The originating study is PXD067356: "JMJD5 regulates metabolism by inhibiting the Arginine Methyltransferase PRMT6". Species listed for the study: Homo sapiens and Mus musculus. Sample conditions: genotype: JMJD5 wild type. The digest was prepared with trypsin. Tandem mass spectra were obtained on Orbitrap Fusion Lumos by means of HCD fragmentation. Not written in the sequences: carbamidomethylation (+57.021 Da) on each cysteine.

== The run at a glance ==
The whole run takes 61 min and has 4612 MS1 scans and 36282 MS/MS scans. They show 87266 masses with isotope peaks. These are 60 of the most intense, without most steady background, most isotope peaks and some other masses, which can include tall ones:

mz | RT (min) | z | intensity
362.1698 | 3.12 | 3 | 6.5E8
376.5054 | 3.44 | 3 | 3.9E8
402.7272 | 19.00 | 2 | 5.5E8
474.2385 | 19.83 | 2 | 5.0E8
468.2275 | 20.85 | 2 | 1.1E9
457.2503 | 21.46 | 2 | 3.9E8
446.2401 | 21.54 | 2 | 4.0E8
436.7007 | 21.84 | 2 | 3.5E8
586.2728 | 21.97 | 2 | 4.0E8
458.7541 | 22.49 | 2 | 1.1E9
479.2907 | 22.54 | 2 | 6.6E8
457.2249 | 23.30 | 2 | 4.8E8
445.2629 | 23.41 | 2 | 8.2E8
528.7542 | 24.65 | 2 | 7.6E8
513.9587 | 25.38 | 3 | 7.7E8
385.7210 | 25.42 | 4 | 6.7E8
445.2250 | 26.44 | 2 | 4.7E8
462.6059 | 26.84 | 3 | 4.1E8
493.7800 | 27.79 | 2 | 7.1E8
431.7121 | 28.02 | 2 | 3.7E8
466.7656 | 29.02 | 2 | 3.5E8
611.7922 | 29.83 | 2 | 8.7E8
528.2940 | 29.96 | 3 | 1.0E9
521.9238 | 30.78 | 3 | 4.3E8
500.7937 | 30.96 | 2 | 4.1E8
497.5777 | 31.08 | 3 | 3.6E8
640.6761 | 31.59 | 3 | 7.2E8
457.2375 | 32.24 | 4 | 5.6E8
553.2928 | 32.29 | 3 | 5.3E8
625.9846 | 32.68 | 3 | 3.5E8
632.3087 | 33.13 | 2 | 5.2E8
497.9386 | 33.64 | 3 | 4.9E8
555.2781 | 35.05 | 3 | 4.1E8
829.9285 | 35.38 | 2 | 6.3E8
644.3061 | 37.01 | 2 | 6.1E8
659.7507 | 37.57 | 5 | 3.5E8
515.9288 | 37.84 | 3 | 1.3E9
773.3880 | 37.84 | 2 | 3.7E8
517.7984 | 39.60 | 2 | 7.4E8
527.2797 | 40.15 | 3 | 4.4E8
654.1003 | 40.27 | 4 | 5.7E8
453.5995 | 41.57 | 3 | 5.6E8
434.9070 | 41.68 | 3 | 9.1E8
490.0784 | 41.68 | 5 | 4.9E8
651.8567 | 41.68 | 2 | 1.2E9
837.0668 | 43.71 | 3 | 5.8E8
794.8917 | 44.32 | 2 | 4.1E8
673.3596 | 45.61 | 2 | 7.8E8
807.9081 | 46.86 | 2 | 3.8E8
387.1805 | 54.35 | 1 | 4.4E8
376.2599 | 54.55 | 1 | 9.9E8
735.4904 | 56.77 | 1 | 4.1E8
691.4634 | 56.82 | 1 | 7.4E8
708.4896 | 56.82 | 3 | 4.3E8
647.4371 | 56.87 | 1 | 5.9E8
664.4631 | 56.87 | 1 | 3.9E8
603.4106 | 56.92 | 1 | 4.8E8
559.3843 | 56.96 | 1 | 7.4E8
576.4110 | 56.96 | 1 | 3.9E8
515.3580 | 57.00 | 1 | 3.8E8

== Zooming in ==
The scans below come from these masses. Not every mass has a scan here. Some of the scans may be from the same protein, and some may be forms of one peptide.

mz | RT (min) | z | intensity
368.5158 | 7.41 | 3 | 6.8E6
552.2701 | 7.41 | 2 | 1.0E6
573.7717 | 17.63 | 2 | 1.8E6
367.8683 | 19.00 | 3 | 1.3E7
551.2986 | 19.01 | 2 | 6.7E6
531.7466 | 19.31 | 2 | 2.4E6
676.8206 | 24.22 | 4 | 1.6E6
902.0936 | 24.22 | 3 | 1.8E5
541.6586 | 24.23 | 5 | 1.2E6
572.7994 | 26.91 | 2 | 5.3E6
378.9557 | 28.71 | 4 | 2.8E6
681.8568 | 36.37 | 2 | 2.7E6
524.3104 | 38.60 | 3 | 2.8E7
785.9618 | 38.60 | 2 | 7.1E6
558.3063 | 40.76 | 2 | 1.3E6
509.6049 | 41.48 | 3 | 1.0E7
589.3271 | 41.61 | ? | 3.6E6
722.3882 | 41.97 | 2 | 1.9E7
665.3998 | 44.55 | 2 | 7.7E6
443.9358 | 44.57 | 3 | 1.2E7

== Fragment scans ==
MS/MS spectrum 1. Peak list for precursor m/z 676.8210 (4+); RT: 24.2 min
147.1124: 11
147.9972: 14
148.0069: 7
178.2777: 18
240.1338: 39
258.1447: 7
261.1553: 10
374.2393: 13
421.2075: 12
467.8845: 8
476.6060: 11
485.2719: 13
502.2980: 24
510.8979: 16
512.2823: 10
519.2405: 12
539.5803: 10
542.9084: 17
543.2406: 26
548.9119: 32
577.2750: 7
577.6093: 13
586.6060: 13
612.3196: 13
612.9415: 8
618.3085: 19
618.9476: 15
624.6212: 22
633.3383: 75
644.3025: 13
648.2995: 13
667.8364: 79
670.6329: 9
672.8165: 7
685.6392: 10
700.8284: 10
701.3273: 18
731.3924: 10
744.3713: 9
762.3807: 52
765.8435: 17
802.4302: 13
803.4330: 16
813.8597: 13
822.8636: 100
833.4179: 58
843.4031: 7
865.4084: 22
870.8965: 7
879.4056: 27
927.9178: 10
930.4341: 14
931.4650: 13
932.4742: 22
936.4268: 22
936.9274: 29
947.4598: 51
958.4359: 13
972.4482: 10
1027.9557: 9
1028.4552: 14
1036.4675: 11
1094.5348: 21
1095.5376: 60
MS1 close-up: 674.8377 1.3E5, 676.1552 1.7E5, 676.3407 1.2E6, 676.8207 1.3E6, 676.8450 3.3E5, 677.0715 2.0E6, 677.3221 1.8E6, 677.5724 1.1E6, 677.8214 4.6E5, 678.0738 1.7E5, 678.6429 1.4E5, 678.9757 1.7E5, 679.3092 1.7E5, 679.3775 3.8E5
Ions assigned: 147.1124 [y1]; 374.2393 [y3]; 502.2980 [y4]; 633.3383 [y5]; 762.3807 [y6]; 833.4179 [y7]; 947.4598 [y8]; 644.3025 [b10^2]; 701.3273 [b11^2]; 467.8845 [b11^3]; 765.8435 [b12^2]; 510.8979 [b12^3]; 822.8636 [b13^2]; 548.9119 [b13^3]; 879.4056 [b14^2]; 586.6060 [b14^3]; 936.4268 [b15^2]; 624.6212 [b15^3]; 648.2995 [b16^3]; 1036.4675 [b17^2]; 485.2719 [y4-NH3]; 744.3713 [y6-H2O]; 930.4341 [y8-NH3]; 700.8284 [y12-NH3^2]; 813.8597 [b13-H2O^2]; 870.8965 [b14-NH3^2]; 927.9178 [b15-NH3^2]; 1027.9557 [b17-NH3^2]; 936.9274 [b15^2 iso1]; 1028.4552 [b17-NH3^2 iso1]
Proposed sequence: EDHVNRNREHNENLNAEMQNLK
Probability: 0.99
Source protein: Hyaluronan mediated motility receptor (HMMR, O75330)

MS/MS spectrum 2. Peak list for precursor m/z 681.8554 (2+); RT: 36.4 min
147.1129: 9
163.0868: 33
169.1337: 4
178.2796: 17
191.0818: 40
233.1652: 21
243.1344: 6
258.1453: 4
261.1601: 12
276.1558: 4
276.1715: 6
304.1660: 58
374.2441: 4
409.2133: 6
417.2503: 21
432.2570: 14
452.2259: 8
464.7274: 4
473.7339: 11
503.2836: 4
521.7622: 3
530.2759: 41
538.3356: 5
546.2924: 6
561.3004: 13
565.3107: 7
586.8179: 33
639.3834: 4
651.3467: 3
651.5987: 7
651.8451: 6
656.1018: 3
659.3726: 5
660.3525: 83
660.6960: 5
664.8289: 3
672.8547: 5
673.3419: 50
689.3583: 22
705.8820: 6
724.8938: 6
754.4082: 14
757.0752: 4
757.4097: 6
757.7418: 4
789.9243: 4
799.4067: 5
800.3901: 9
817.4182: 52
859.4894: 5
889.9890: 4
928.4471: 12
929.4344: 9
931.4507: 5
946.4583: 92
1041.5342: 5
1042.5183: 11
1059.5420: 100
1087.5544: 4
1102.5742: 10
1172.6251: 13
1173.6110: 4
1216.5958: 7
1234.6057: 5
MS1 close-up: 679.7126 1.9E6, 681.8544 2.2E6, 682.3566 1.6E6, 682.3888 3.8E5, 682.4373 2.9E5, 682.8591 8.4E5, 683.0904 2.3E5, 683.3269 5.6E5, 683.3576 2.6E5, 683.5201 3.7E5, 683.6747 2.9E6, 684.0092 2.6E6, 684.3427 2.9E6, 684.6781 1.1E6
Ions assigned: 147.1129 [y1]; 276.1558 [y2]; 432.2570 [y3]; 561.3004 [y4]; 689.3583 [y5]; 817.4182 [y6]; 409.2133 [y6^2]; 946.4583 [y7]; 473.7339 [y7^2]; 1059.5420 [y8]; 530.2759 [y8^2]; 1172.6251 [y9]; 586.8179 [y9^2]; 191.0818 [b1]; 304.1660 [b2]; 417.2503 [b3]; 546.2924 [b4]; 931.4507 [b7]; 1087.5544 [b8]; 1216.5958 [b9]; 258.1453 [y2-H2O]; 799.4067 [y6-H2O]; 800.3901 [y6-NH3]; 928.4471 [y7-H2O]; 929.4344 [y7-NH3]; 464.7274 [y7-H2O^2]; 1041.5342 [y8-H2O]; 1042.5183 [y8-NH3]; 521.7622 [y8-NH3^2]; 163.0868 [a1]; 276.1715 [a2]; 672.8547 [prec-H2O^2]; 673.3419 [prec-NH3^2]; 243.1344 [LE internal]
Proposed sequence: (carb)-FILEQQEREK
Probability: 0.85
Close rivals: anything else (0.15)
Source protein: Hyaluronan mediated motility receptor (HMMR, O75330)

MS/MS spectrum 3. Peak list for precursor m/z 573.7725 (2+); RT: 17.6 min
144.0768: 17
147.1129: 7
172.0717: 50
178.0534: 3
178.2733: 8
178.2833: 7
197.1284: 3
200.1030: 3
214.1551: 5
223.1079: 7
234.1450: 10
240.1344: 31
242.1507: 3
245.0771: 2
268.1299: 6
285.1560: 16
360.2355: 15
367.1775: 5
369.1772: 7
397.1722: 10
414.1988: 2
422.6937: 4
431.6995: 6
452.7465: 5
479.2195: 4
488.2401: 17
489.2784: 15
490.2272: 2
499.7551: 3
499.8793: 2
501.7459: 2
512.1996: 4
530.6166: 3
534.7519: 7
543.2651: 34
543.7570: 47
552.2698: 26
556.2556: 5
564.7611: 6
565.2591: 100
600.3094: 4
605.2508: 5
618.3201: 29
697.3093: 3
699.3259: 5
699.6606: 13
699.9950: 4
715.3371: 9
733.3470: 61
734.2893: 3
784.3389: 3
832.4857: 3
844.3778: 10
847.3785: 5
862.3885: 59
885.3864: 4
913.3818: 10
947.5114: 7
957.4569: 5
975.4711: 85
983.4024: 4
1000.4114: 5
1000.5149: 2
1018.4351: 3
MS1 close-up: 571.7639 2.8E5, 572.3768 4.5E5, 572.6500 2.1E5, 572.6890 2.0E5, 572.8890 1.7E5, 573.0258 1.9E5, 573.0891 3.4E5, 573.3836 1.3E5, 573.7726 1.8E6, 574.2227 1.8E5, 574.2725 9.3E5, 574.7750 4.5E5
Ions assigned: 147.1129 [y1]; 360.2355 [y3]; 489.2784 [y4]; 618.3201 [y5]; 733.3470 [y6]; 367.1775 [y6^2]; 862.3885 [y7]; 431.6995 [y7^2]; 975.4711 [y8]; 488.2401 [y8^2]; 172.0717 [b1]; 285.1560 [b2]; 414.1988 [b3]; 600.3094 [y5-H2O]; 715.3371 [y6-H2O]; 844.3778 [y7-H2O]; 422.6937 [y7-H2O^2]; 957.4569 [y8-H2O]; 268.1299 [b2-NH3]; 397.1722 [b3-NH3]; 512.1996 [b4-NH3]; 983.4024 [b8-NH3]; 144.0768 [a1]; 565.2591 [prec-NH3^2]; 245.0771 [ED internal]
Proposed sequence: (carb)-QLEDEEGRK
Probability: 0.70
Close rivals: anything else (0.30)
Source protein: Hyaluronan mediated motility receptor (HMMR, O75330), if the peptide is right

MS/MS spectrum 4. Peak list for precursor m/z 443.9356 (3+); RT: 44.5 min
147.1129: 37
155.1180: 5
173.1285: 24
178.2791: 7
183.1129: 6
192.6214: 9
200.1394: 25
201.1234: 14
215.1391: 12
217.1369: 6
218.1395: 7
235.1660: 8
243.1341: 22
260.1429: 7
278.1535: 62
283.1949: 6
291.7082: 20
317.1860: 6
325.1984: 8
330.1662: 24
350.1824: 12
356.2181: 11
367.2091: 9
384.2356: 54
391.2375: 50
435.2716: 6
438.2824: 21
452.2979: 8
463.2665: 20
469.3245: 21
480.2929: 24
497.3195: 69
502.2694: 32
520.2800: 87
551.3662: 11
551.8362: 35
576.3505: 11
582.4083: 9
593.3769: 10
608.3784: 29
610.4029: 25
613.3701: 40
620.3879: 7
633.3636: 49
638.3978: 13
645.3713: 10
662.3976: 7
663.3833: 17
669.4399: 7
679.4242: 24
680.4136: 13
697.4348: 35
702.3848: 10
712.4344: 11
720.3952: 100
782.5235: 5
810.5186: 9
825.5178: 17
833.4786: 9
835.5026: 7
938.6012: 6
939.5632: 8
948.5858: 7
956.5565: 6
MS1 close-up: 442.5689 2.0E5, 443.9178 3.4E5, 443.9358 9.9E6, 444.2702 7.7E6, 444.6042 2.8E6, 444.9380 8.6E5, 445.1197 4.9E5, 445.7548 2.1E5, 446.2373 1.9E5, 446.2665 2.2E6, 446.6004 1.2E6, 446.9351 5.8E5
Ions assigned: 147.1129 [y1]; 278.1535 [y2]; 391.2375 [y3]; 520.2800 [y4]; 633.3636 [y5]; 317.1860 [y5^2]; 720.3952 [y6]; 833.4786 [y7]; 551.8362 [y9^2]; 608.3784 [y10^2]; 384.2356 [b3]; 192.6214 [b3^2]; 497.3195 [b4]; 610.4029 [b5]; 697.4348 [b6]; 810.5186 [b7]; 939.5632 [b8]; 260.1429 [y2-H2O]; 502.2694 [y4-H2O]; 702.3848 [y6-H2O]; 367.2091 [b3-NH3]; 480.2929 [b4-NH3]; 593.3769 [b5-NH3]; 679.4242 [b6-H2O]; 680.4136 [b6-NH3]; 200.1394 [a2]; 469.3245 [a4]; 582.4083 [a5]; 669.4399 [a6]; 782.5235 [a7]; 173.1285 [LS-CO internal]; 183.1129 [LS-H2O internal]; 201.1234 [LS internal]; 215.1391 [LE-CO internal]; 243.1341 [LE internal]; 330.1662 [SLE internal]; 356.2181 [LEL internal]
Proposed sequence: NLRILSLELMK
Probability: 0.99
Source protein: Hyaluronan mediated motility receptor (HMMR, O75330)

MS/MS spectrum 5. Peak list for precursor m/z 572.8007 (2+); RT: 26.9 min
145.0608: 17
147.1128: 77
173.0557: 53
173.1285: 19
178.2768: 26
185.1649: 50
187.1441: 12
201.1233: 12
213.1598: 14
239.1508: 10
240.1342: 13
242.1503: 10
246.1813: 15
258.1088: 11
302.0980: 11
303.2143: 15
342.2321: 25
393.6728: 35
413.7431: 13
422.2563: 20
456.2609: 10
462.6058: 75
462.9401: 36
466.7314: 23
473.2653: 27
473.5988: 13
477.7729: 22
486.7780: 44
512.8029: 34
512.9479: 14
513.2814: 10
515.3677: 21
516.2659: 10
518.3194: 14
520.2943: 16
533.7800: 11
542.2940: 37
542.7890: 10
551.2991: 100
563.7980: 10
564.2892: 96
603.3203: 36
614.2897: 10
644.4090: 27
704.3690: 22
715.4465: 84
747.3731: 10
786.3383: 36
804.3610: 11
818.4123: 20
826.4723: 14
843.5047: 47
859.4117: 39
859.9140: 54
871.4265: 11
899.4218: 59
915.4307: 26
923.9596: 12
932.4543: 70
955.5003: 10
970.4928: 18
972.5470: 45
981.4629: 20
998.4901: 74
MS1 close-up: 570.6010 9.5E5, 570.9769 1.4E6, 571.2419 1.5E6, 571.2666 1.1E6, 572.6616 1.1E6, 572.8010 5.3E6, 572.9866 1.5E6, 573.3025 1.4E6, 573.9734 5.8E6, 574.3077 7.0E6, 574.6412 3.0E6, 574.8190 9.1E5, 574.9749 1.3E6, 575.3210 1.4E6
Ions assigned: 147.1128 [y1]; 246.1813 [y2]; 515.3677 [y4]; 644.4090 [y5]; 715.4465 [y6]; 843.5047 [y7]; 422.2563 [y7^2]; 972.5470 [y8]; 486.7780 [y8^2]; 173.0557 [b1]; 302.0980 [b2]; 786.3383 [b6]; 393.6728 [b6^2]; 899.4218 [b7]; 998.4901 [b8]; 826.4723 [y7-NH3]; 413.7431 [y7-NH3^2]; 477.7729 [y8-H2O^2]; 981.4629 [b8-NH3]; 145.0608 [a1]; 871.4265 [a7]; 970.4928 [a8]; 563.7980 [prec-H2O^2]; 564.2892 [prec-NH3^2]; 185.1649 [LV-CO internal]; 213.1598 [LV internal]; 258.1088 [EQ internal]
Proposed sequence: (carb)-EEQAERLVK
Probability: 0.90
Source protein: Hyaluronan mediated motility receptor (HMMR, O75330)

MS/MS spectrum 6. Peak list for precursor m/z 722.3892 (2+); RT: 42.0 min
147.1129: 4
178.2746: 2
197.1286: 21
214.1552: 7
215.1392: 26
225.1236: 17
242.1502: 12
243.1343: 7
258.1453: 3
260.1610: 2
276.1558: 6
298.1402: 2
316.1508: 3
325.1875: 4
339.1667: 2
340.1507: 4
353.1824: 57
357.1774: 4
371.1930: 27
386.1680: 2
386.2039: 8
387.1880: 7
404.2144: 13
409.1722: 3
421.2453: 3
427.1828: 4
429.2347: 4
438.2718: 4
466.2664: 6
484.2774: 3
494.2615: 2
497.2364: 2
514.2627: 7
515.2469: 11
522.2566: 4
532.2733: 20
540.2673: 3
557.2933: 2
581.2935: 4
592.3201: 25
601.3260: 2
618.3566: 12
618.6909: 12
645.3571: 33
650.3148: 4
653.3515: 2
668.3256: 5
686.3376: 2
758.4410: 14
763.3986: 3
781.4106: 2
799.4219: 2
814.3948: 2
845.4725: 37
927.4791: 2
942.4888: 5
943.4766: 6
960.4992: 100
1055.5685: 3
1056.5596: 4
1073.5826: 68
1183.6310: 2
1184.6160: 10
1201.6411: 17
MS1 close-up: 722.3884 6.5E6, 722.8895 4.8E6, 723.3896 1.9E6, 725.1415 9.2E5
Ions assigned: 147.1129 [y1]; 276.1558 [y2]; 404.2144 [y3]; 532.2733 [y4]; 645.3571 [y5]; 758.4410 [y6]; 845.4725 [y7]; 960.4992 [y8]; 1073.5826 [y9]; 1201.6411 [y10]; 601.3260 [y10^2]; 243.1343 [b2]; 371.1930 [b3]; 484.2774 [b4]; 686.3376 [b6]; 799.4219 [b7]; 258.1453 [y2-H2O]; 386.2039 [y3-H2O]; 387.1880 [y3-NH3]; 514.2627 [y4-H2O]; 515.2469 [y4-NH3]; 942.4888 [y8-H2O]; 943.4766 [y8-NH3]; 1055.5685 [y9-H2O]; 1056.5596 [y9-NH3]; 1183.6310 [y10-H2O]; 1184.6160 [y10-NH3]; 592.3201 [y10-H2O^2]; 225.1236 [b2-H2O]; 353.1824 [b3-H2O]; 466.2664 [b4-H2O]; 581.2935 [b5-H2O]; 668.3256 [b6-H2O]; 781.4106 [b7-H2O]; 215.1392 [a2]; 214.1552 [LQ-CO internal]; 242.1502 [LQ internal]; 298.1402 [IDS-H2O internal]; 316.1508 [IDS internal]; 357.1774 [QID internal]; 386.1680 [QQE internal]; 429.2347 [IDSL internal]
Proposed sequence: ELQIDSLLQQEK
Probability: 0.99
Source protein: Hyaluronan mediated motility receptor (HMMR, O75330)

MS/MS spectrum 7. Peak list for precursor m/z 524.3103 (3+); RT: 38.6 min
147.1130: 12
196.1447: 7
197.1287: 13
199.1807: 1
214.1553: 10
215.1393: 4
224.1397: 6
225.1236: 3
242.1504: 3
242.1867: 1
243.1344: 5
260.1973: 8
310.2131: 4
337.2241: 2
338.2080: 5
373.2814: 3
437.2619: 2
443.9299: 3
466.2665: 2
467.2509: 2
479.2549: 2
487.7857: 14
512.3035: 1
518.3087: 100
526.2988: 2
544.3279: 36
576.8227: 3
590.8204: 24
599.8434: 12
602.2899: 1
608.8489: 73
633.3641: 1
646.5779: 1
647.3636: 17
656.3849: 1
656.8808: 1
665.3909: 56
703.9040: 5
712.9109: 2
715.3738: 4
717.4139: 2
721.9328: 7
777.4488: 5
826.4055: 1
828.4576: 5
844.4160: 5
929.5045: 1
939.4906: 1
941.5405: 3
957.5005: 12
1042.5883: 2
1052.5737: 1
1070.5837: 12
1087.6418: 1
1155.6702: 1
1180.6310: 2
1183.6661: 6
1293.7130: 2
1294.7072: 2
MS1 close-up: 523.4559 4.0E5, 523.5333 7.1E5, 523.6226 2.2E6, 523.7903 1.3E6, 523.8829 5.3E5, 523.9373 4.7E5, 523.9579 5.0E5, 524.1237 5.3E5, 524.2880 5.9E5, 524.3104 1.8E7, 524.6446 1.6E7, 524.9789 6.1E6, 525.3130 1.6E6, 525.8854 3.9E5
Ions assigned: 147.1130 [y1]; 260.1973 [y2]; 373.2814 [y3]; 717.4139 [y6]; 437.2619 [y7^2]; 487.7857 [y8^2]; 1087.6418 [y9]; 544.3279 [y9^2]; 608.8489 [y10^2]; 665.3909 [y11^2]; 443.9299 [y11^3]; 721.9328 [y12^2]; 242.1504 [b2]; 712.9109 [b12^2]; 242.1867 [y2-H2O]; 599.8434 [y10-H2O^2]; 656.3849 [y11-H2O^2]; 656.8808 [y11-NH3^2]; 224.1397 [b2-H2O]; 225.1236 [b2-NH3]; 337.2241 [b3-H2O]; 338.2080 [b3-NH3]; 466.2665 [b4-H2O]; 467.2509 [b4-NH3]; 1052.5737 [b9-NH3]; 526.2988 [b9-H2O^2]; 1180.6310 [b10-H2O]; 590.8204 [b10-H2O^2]; 1293.7130 [b11-H2O]; 1294.7072 [b11-NH3]; 647.3636 [b11-H2O^2]; 703.9040 [b12-H2O^2]; 214.1553 [a2]; 518.3087 [prec-H2O^3]; 197.1287 [LT-H2O internal]; 215.1393 [LT internal]; 243.1344 [IE internal]
Proposed sequence: QLIELTRTNELLK
Probability: 0.99
Source protein: Hyaluronan mediated motility receptor (HMMR, O75330)

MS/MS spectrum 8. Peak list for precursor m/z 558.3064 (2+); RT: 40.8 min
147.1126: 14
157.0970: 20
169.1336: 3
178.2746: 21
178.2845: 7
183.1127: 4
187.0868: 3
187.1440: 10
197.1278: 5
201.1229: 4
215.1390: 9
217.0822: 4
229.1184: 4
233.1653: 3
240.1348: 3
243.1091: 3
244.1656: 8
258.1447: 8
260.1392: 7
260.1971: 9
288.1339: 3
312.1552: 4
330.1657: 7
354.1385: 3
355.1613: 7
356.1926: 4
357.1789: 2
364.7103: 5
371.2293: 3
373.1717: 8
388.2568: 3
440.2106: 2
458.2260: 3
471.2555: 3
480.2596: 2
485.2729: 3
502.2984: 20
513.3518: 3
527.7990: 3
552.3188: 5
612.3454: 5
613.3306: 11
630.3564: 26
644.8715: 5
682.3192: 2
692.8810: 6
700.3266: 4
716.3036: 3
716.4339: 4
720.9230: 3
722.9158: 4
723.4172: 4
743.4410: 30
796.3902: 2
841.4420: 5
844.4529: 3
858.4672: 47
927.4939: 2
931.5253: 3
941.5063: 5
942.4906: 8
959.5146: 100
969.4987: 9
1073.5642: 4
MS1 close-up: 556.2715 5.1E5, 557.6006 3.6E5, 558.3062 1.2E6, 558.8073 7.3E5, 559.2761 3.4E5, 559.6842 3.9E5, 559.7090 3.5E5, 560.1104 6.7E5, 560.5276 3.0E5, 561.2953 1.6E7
Ions assigned: 147.1126 [y1]; 260.1971 [y2]; 388.2568 [y3]; 502.2984 [y4]; 630.3564 [y5]; 743.4410 [y6]; 858.4672 [y7]; 959.5146 [y8]; 480.2596 [y8^2]; 157.0970 [b1]; 258.1447 [b2]; 373.1717 [b3]; 969.4987 [b8]; 371.2293 [y3-NH3]; 485.2729 [y4-NH3]; 613.3306 [y5-NH3]; 841.4420 [y7-NH3]; 941.5063 [y8-H2O]; 942.4906 [y8-NH3]; 471.2555 [y8-H2O^2]; 240.1348 [b2-H2O]; 355.1613 [b3-H2O]; 201.1229 [DL-CO internal]; 217.0822 [TD internal]; 229.1184 [DL internal]; 243.1091 [QN internal]; 312.1552 [TDL-H2O internal]; 330.1657 [TDL internal]; 356.1926 [LQN internal]; 357.1789 [DLQ internal]; 458.2260 [TDLQ internal]
Proposed sequence: (carb)-ITDLQNQLK
Probability: 0.70
Close rivals: anything else (0.30)
Source protein: Hyaluronan mediated motility receptor (HMMR, O75330), if the peptide is right

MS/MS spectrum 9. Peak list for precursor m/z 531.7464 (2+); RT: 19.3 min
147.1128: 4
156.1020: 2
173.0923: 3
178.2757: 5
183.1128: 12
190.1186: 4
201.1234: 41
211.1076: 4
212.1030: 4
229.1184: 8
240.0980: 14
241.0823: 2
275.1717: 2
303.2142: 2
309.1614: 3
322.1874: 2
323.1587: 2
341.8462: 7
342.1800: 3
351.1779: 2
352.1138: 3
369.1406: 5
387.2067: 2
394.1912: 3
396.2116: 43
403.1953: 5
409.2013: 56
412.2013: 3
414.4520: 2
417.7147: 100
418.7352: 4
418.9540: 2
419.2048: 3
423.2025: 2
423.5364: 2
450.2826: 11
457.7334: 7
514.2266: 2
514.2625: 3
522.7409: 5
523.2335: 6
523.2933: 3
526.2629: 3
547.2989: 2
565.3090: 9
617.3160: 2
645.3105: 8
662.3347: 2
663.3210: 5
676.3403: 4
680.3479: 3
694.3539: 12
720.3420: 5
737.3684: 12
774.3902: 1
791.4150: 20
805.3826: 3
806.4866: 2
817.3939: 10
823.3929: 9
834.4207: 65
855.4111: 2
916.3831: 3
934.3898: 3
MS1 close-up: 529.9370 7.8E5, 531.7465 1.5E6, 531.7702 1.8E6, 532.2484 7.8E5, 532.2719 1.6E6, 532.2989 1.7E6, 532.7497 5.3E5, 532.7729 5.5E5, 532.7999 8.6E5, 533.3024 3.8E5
Ions assigned: 147.1128 [y1]; 303.2142 [y2]; 450.2826 [y3]; 565.3090 [y4]; 694.3539 [y5]; 823.3929 [y6]; 412.2013 [y6^2]; 240.0980 [b2]; 369.1406 [b3]; 916.3831 [b7]; 547.2989 [y4-H2O]; 676.3403 [y5-H2O]; 805.3826 [y6-H2O]; 403.1953 [y6-H2O^2]; 352.1138 [b3-NH3]; 212.1030 [a2]; 522.7409 [prec-H2O^2]; 523.2335 [prec-NH3^2]
Proposed sequence: (pyro)-QQEEDFRK
Probability: 0.99
Source protein: Hyaluronan mediated motility receptor (HMMR, O75330)

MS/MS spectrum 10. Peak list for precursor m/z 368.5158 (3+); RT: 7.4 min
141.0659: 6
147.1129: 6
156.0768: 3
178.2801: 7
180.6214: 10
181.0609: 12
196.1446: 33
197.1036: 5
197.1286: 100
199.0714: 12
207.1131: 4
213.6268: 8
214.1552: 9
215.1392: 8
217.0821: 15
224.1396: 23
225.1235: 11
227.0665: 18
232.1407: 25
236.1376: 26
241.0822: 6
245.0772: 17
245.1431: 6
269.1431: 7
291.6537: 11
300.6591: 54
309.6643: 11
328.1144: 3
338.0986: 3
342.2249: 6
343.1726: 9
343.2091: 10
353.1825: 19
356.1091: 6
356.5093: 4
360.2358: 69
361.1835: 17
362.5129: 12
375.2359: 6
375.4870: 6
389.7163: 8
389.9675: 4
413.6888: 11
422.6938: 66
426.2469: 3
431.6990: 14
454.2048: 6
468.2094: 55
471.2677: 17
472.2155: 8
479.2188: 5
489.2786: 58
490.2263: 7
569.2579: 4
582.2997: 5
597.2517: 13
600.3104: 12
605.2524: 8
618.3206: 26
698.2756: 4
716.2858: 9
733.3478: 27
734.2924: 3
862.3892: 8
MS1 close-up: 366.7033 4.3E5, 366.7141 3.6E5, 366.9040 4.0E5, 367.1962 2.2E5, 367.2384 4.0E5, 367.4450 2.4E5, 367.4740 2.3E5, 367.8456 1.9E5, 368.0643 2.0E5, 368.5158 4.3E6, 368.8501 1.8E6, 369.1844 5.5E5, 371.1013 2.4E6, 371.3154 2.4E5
Ions assigned: 147.1129 [y1]; 360.2358 [y3]; 180.6214 [y3^2]; 489.2786 [y4]; 245.1431 [y4^2]; 618.3206 [y5]; 309.6643 [y5^2]; 733.3478 [y6]; 862.3892 [y7]; 431.6990 [y7^2]; 479.2188 [b8^2]; 342.2249 [y3-H2O]; 343.2091 [y3-NH3]; 471.2677 [y4-H2O]; 236.1376 [y4-H2O^2]; 600.3104 [y5-H2O]; 300.6591 [y5-H2O^2]; 422.6938 [y7-H2O^2]; 224.1396 [b2-H2O]; 225.1235 [b2-NH3]; 353.1825 [b3-H2O]; 468.2094 [b4-H2O]; 597.2517 [b5-H2O]; 214.1552 [a2]; 362.5129 [prec-H2O^3]; 217.0821 [ED-CO internal]; 227.0665 [ED-H2O internal]; 245.0772 [ED internal]; 343.1726 [EGR internal]; 472.2155 [EEGR internal]
Proposed sequence: QLEDEEGRK
Probability: 0.99
Source protein: Hyaluronan mediated motility receptor (HMMR, O75330)

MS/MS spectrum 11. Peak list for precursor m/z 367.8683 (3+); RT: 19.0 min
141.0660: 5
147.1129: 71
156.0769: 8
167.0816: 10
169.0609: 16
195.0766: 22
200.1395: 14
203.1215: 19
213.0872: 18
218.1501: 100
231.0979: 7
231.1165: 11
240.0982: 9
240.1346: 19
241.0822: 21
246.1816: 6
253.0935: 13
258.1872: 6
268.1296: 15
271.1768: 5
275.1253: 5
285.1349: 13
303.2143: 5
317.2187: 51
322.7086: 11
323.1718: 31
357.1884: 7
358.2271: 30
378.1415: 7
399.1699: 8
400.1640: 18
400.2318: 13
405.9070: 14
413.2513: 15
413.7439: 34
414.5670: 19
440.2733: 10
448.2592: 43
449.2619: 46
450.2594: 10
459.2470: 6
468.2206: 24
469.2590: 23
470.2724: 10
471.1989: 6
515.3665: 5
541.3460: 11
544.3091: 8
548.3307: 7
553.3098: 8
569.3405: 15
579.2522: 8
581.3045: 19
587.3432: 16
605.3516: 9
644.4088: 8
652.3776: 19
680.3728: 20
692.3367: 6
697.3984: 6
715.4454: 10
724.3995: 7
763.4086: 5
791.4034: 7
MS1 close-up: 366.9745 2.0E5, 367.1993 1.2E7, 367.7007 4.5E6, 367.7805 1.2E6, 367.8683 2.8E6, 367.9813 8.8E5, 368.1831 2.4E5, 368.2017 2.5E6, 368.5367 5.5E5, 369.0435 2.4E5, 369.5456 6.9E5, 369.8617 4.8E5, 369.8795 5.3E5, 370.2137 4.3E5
Compared with scan 5, this peptide measures about 43.00 Da lighter. The peaks in common include scan 5's y1, y2, y4, y5 and y6.
Ions assigned: 147.1129 [y1]; 246.1816 [y2]; 515.3665 [y4]; 258.1872 [y4^2]; 644.4088 [y5]; 322.7086 [y5^2]; 715.4454 [y6]; 358.2271 [y6^2]; 413.2513 [y7-H2O^2]; 413.7439 [y7-NH3^2]; 241.0822 [b2-H2O]; 231.0979 [a2]; 357.1884 [AER internal]; 470.2724 [AERL internal]
Proposed sequence: EEQAERLVK
Probability: 0.99
Source protein: Hyaluronan mediated motility receptor (HMMR, O75330)
Probable co-eluting peptide: AFHDPESAQQHFHRK (5+), giving 303.2143 [y2]; 440.2733 [y3]; 471.1989 [b4]; 587.3432 [y4]; 724.3995 [y5]

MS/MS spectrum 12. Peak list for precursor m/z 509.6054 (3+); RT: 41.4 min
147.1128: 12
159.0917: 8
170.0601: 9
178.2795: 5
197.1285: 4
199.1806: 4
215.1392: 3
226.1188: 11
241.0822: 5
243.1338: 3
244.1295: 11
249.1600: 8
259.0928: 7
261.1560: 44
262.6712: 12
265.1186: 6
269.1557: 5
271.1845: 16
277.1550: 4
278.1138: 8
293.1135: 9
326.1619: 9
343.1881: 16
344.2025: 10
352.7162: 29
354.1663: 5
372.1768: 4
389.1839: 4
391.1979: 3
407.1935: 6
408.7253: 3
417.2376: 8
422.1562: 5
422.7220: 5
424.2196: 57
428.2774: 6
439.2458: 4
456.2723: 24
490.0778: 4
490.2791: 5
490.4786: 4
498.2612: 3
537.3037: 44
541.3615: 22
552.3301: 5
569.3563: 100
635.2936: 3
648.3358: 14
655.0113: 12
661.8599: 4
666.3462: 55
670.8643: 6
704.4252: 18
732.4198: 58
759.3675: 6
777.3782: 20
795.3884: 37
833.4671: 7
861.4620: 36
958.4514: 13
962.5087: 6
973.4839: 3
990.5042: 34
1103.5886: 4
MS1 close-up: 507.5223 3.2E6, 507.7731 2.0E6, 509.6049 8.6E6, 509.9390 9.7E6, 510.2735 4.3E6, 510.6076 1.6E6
Ions assigned: 147.1128 [y1]; 261.1560 [y2]; 424.2196 [y3]; 537.3037 [y4]; 269.1557 [y4^2]; 666.3462 [y5]; 795.3884 [y6]; 958.4514 [y7]; 670.8643 [y10^2]; 343.1881 [b2]; 456.2723 [b3]; 569.3563 [b4]; 732.4198 [b5]; 861.4620 [b6]; 990.5042 [b7]; 1103.5886 [b8]; 244.1295 [y2-NH3]; 407.1935 [y3-NH3]; 648.3358 [y5-H2O]; 777.3782 [y6-H2O]; 661.8599 [y10-H2O^2]; 326.1619 [b2-NH3]; 439.2458 [b3-NH3]; 552.3301 [b4-NH3]; 422.7220 [b6-NH3^2]; 973.4839 [b7-NH3]; 428.2774 [a3]; 541.3615 [a4]; 704.4252 [a5]; 833.4671 [a6]; 962.5087 [a7]; 215.1392 [EL-CO internal]; 241.0822 [EE-H2O internal]; 243.1338 [EL internal]; 249.1600 [LY-CO internal]; 259.0928 [EE internal]; 265.1186 [YE-CO internal]; 277.1550 [LY internal]; 278.1138 [YN internal]; 293.1135 [YE internal]; 354.1663 [EEL-H2O internal]; 372.1768 [EEL internal]; 391.1979 [LYN internal]; 422.1562 [YEE internal]; 159.0917 [immonium W]
Proposed sequence: WRLLYEELYNK
Probability: 0.99
Source protein: Hyaluronan mediated motility receptor (HMMR, O75330)

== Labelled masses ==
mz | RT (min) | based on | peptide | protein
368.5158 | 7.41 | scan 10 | QLEDEEGRK | HMMR
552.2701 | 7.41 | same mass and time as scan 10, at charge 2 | QLEDEEGRK | HMMR
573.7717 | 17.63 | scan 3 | (carb)-QLEDEEGRK (uncertain) | HMMR, if the peptide is right
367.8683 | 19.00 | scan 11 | EEQAERLVK | HMMR
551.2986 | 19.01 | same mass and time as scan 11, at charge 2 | EEQAERLVK | HMMR
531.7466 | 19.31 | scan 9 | (pyro)-QQEEDFRK | HMMR
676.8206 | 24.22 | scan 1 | EDHVNRNREHNENLNAEMQNLK | HMMR
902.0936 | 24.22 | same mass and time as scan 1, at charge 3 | EDHVNRNREHNENLNAEMQNLK | HMMR
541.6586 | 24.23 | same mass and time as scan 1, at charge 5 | EDHVNRNREHNENLNAEMQNLK | HMMR
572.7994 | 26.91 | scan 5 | (carb)-EEQAERLVK | HMMR
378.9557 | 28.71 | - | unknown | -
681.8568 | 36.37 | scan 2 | (carb)-FILEQQEREK | HMMR
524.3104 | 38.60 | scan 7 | QLIELTRTNELLK | HMMR
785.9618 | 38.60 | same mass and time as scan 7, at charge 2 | QLIELTRTNELLK | HMMR
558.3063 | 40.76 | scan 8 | (carb)-ITDLQNQLK (uncertain) | HMMR, if the peptide is right
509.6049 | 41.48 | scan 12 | WRLLYEELYNK | HMMR
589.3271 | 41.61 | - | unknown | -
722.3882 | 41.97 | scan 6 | ELQIDSLLQQEK | HMMR
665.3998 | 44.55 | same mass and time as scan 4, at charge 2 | NLRILSLELMK | HMMR
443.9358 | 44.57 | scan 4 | NLRILSLELMK | HMMR

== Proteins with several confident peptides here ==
- Scans 1, 2, 4, 5, 6, 7, 9, 10, 11 and 12: 9 peptides of Hyaluronan mediated motility receptor (HMMR, O75330). These scans cover residues 139-151, 162-172, 301-322, 325-334, 339-350, 392-400, 546-562 and 579-589 of its 724 residues. Scans 3 and 8 may belong here too.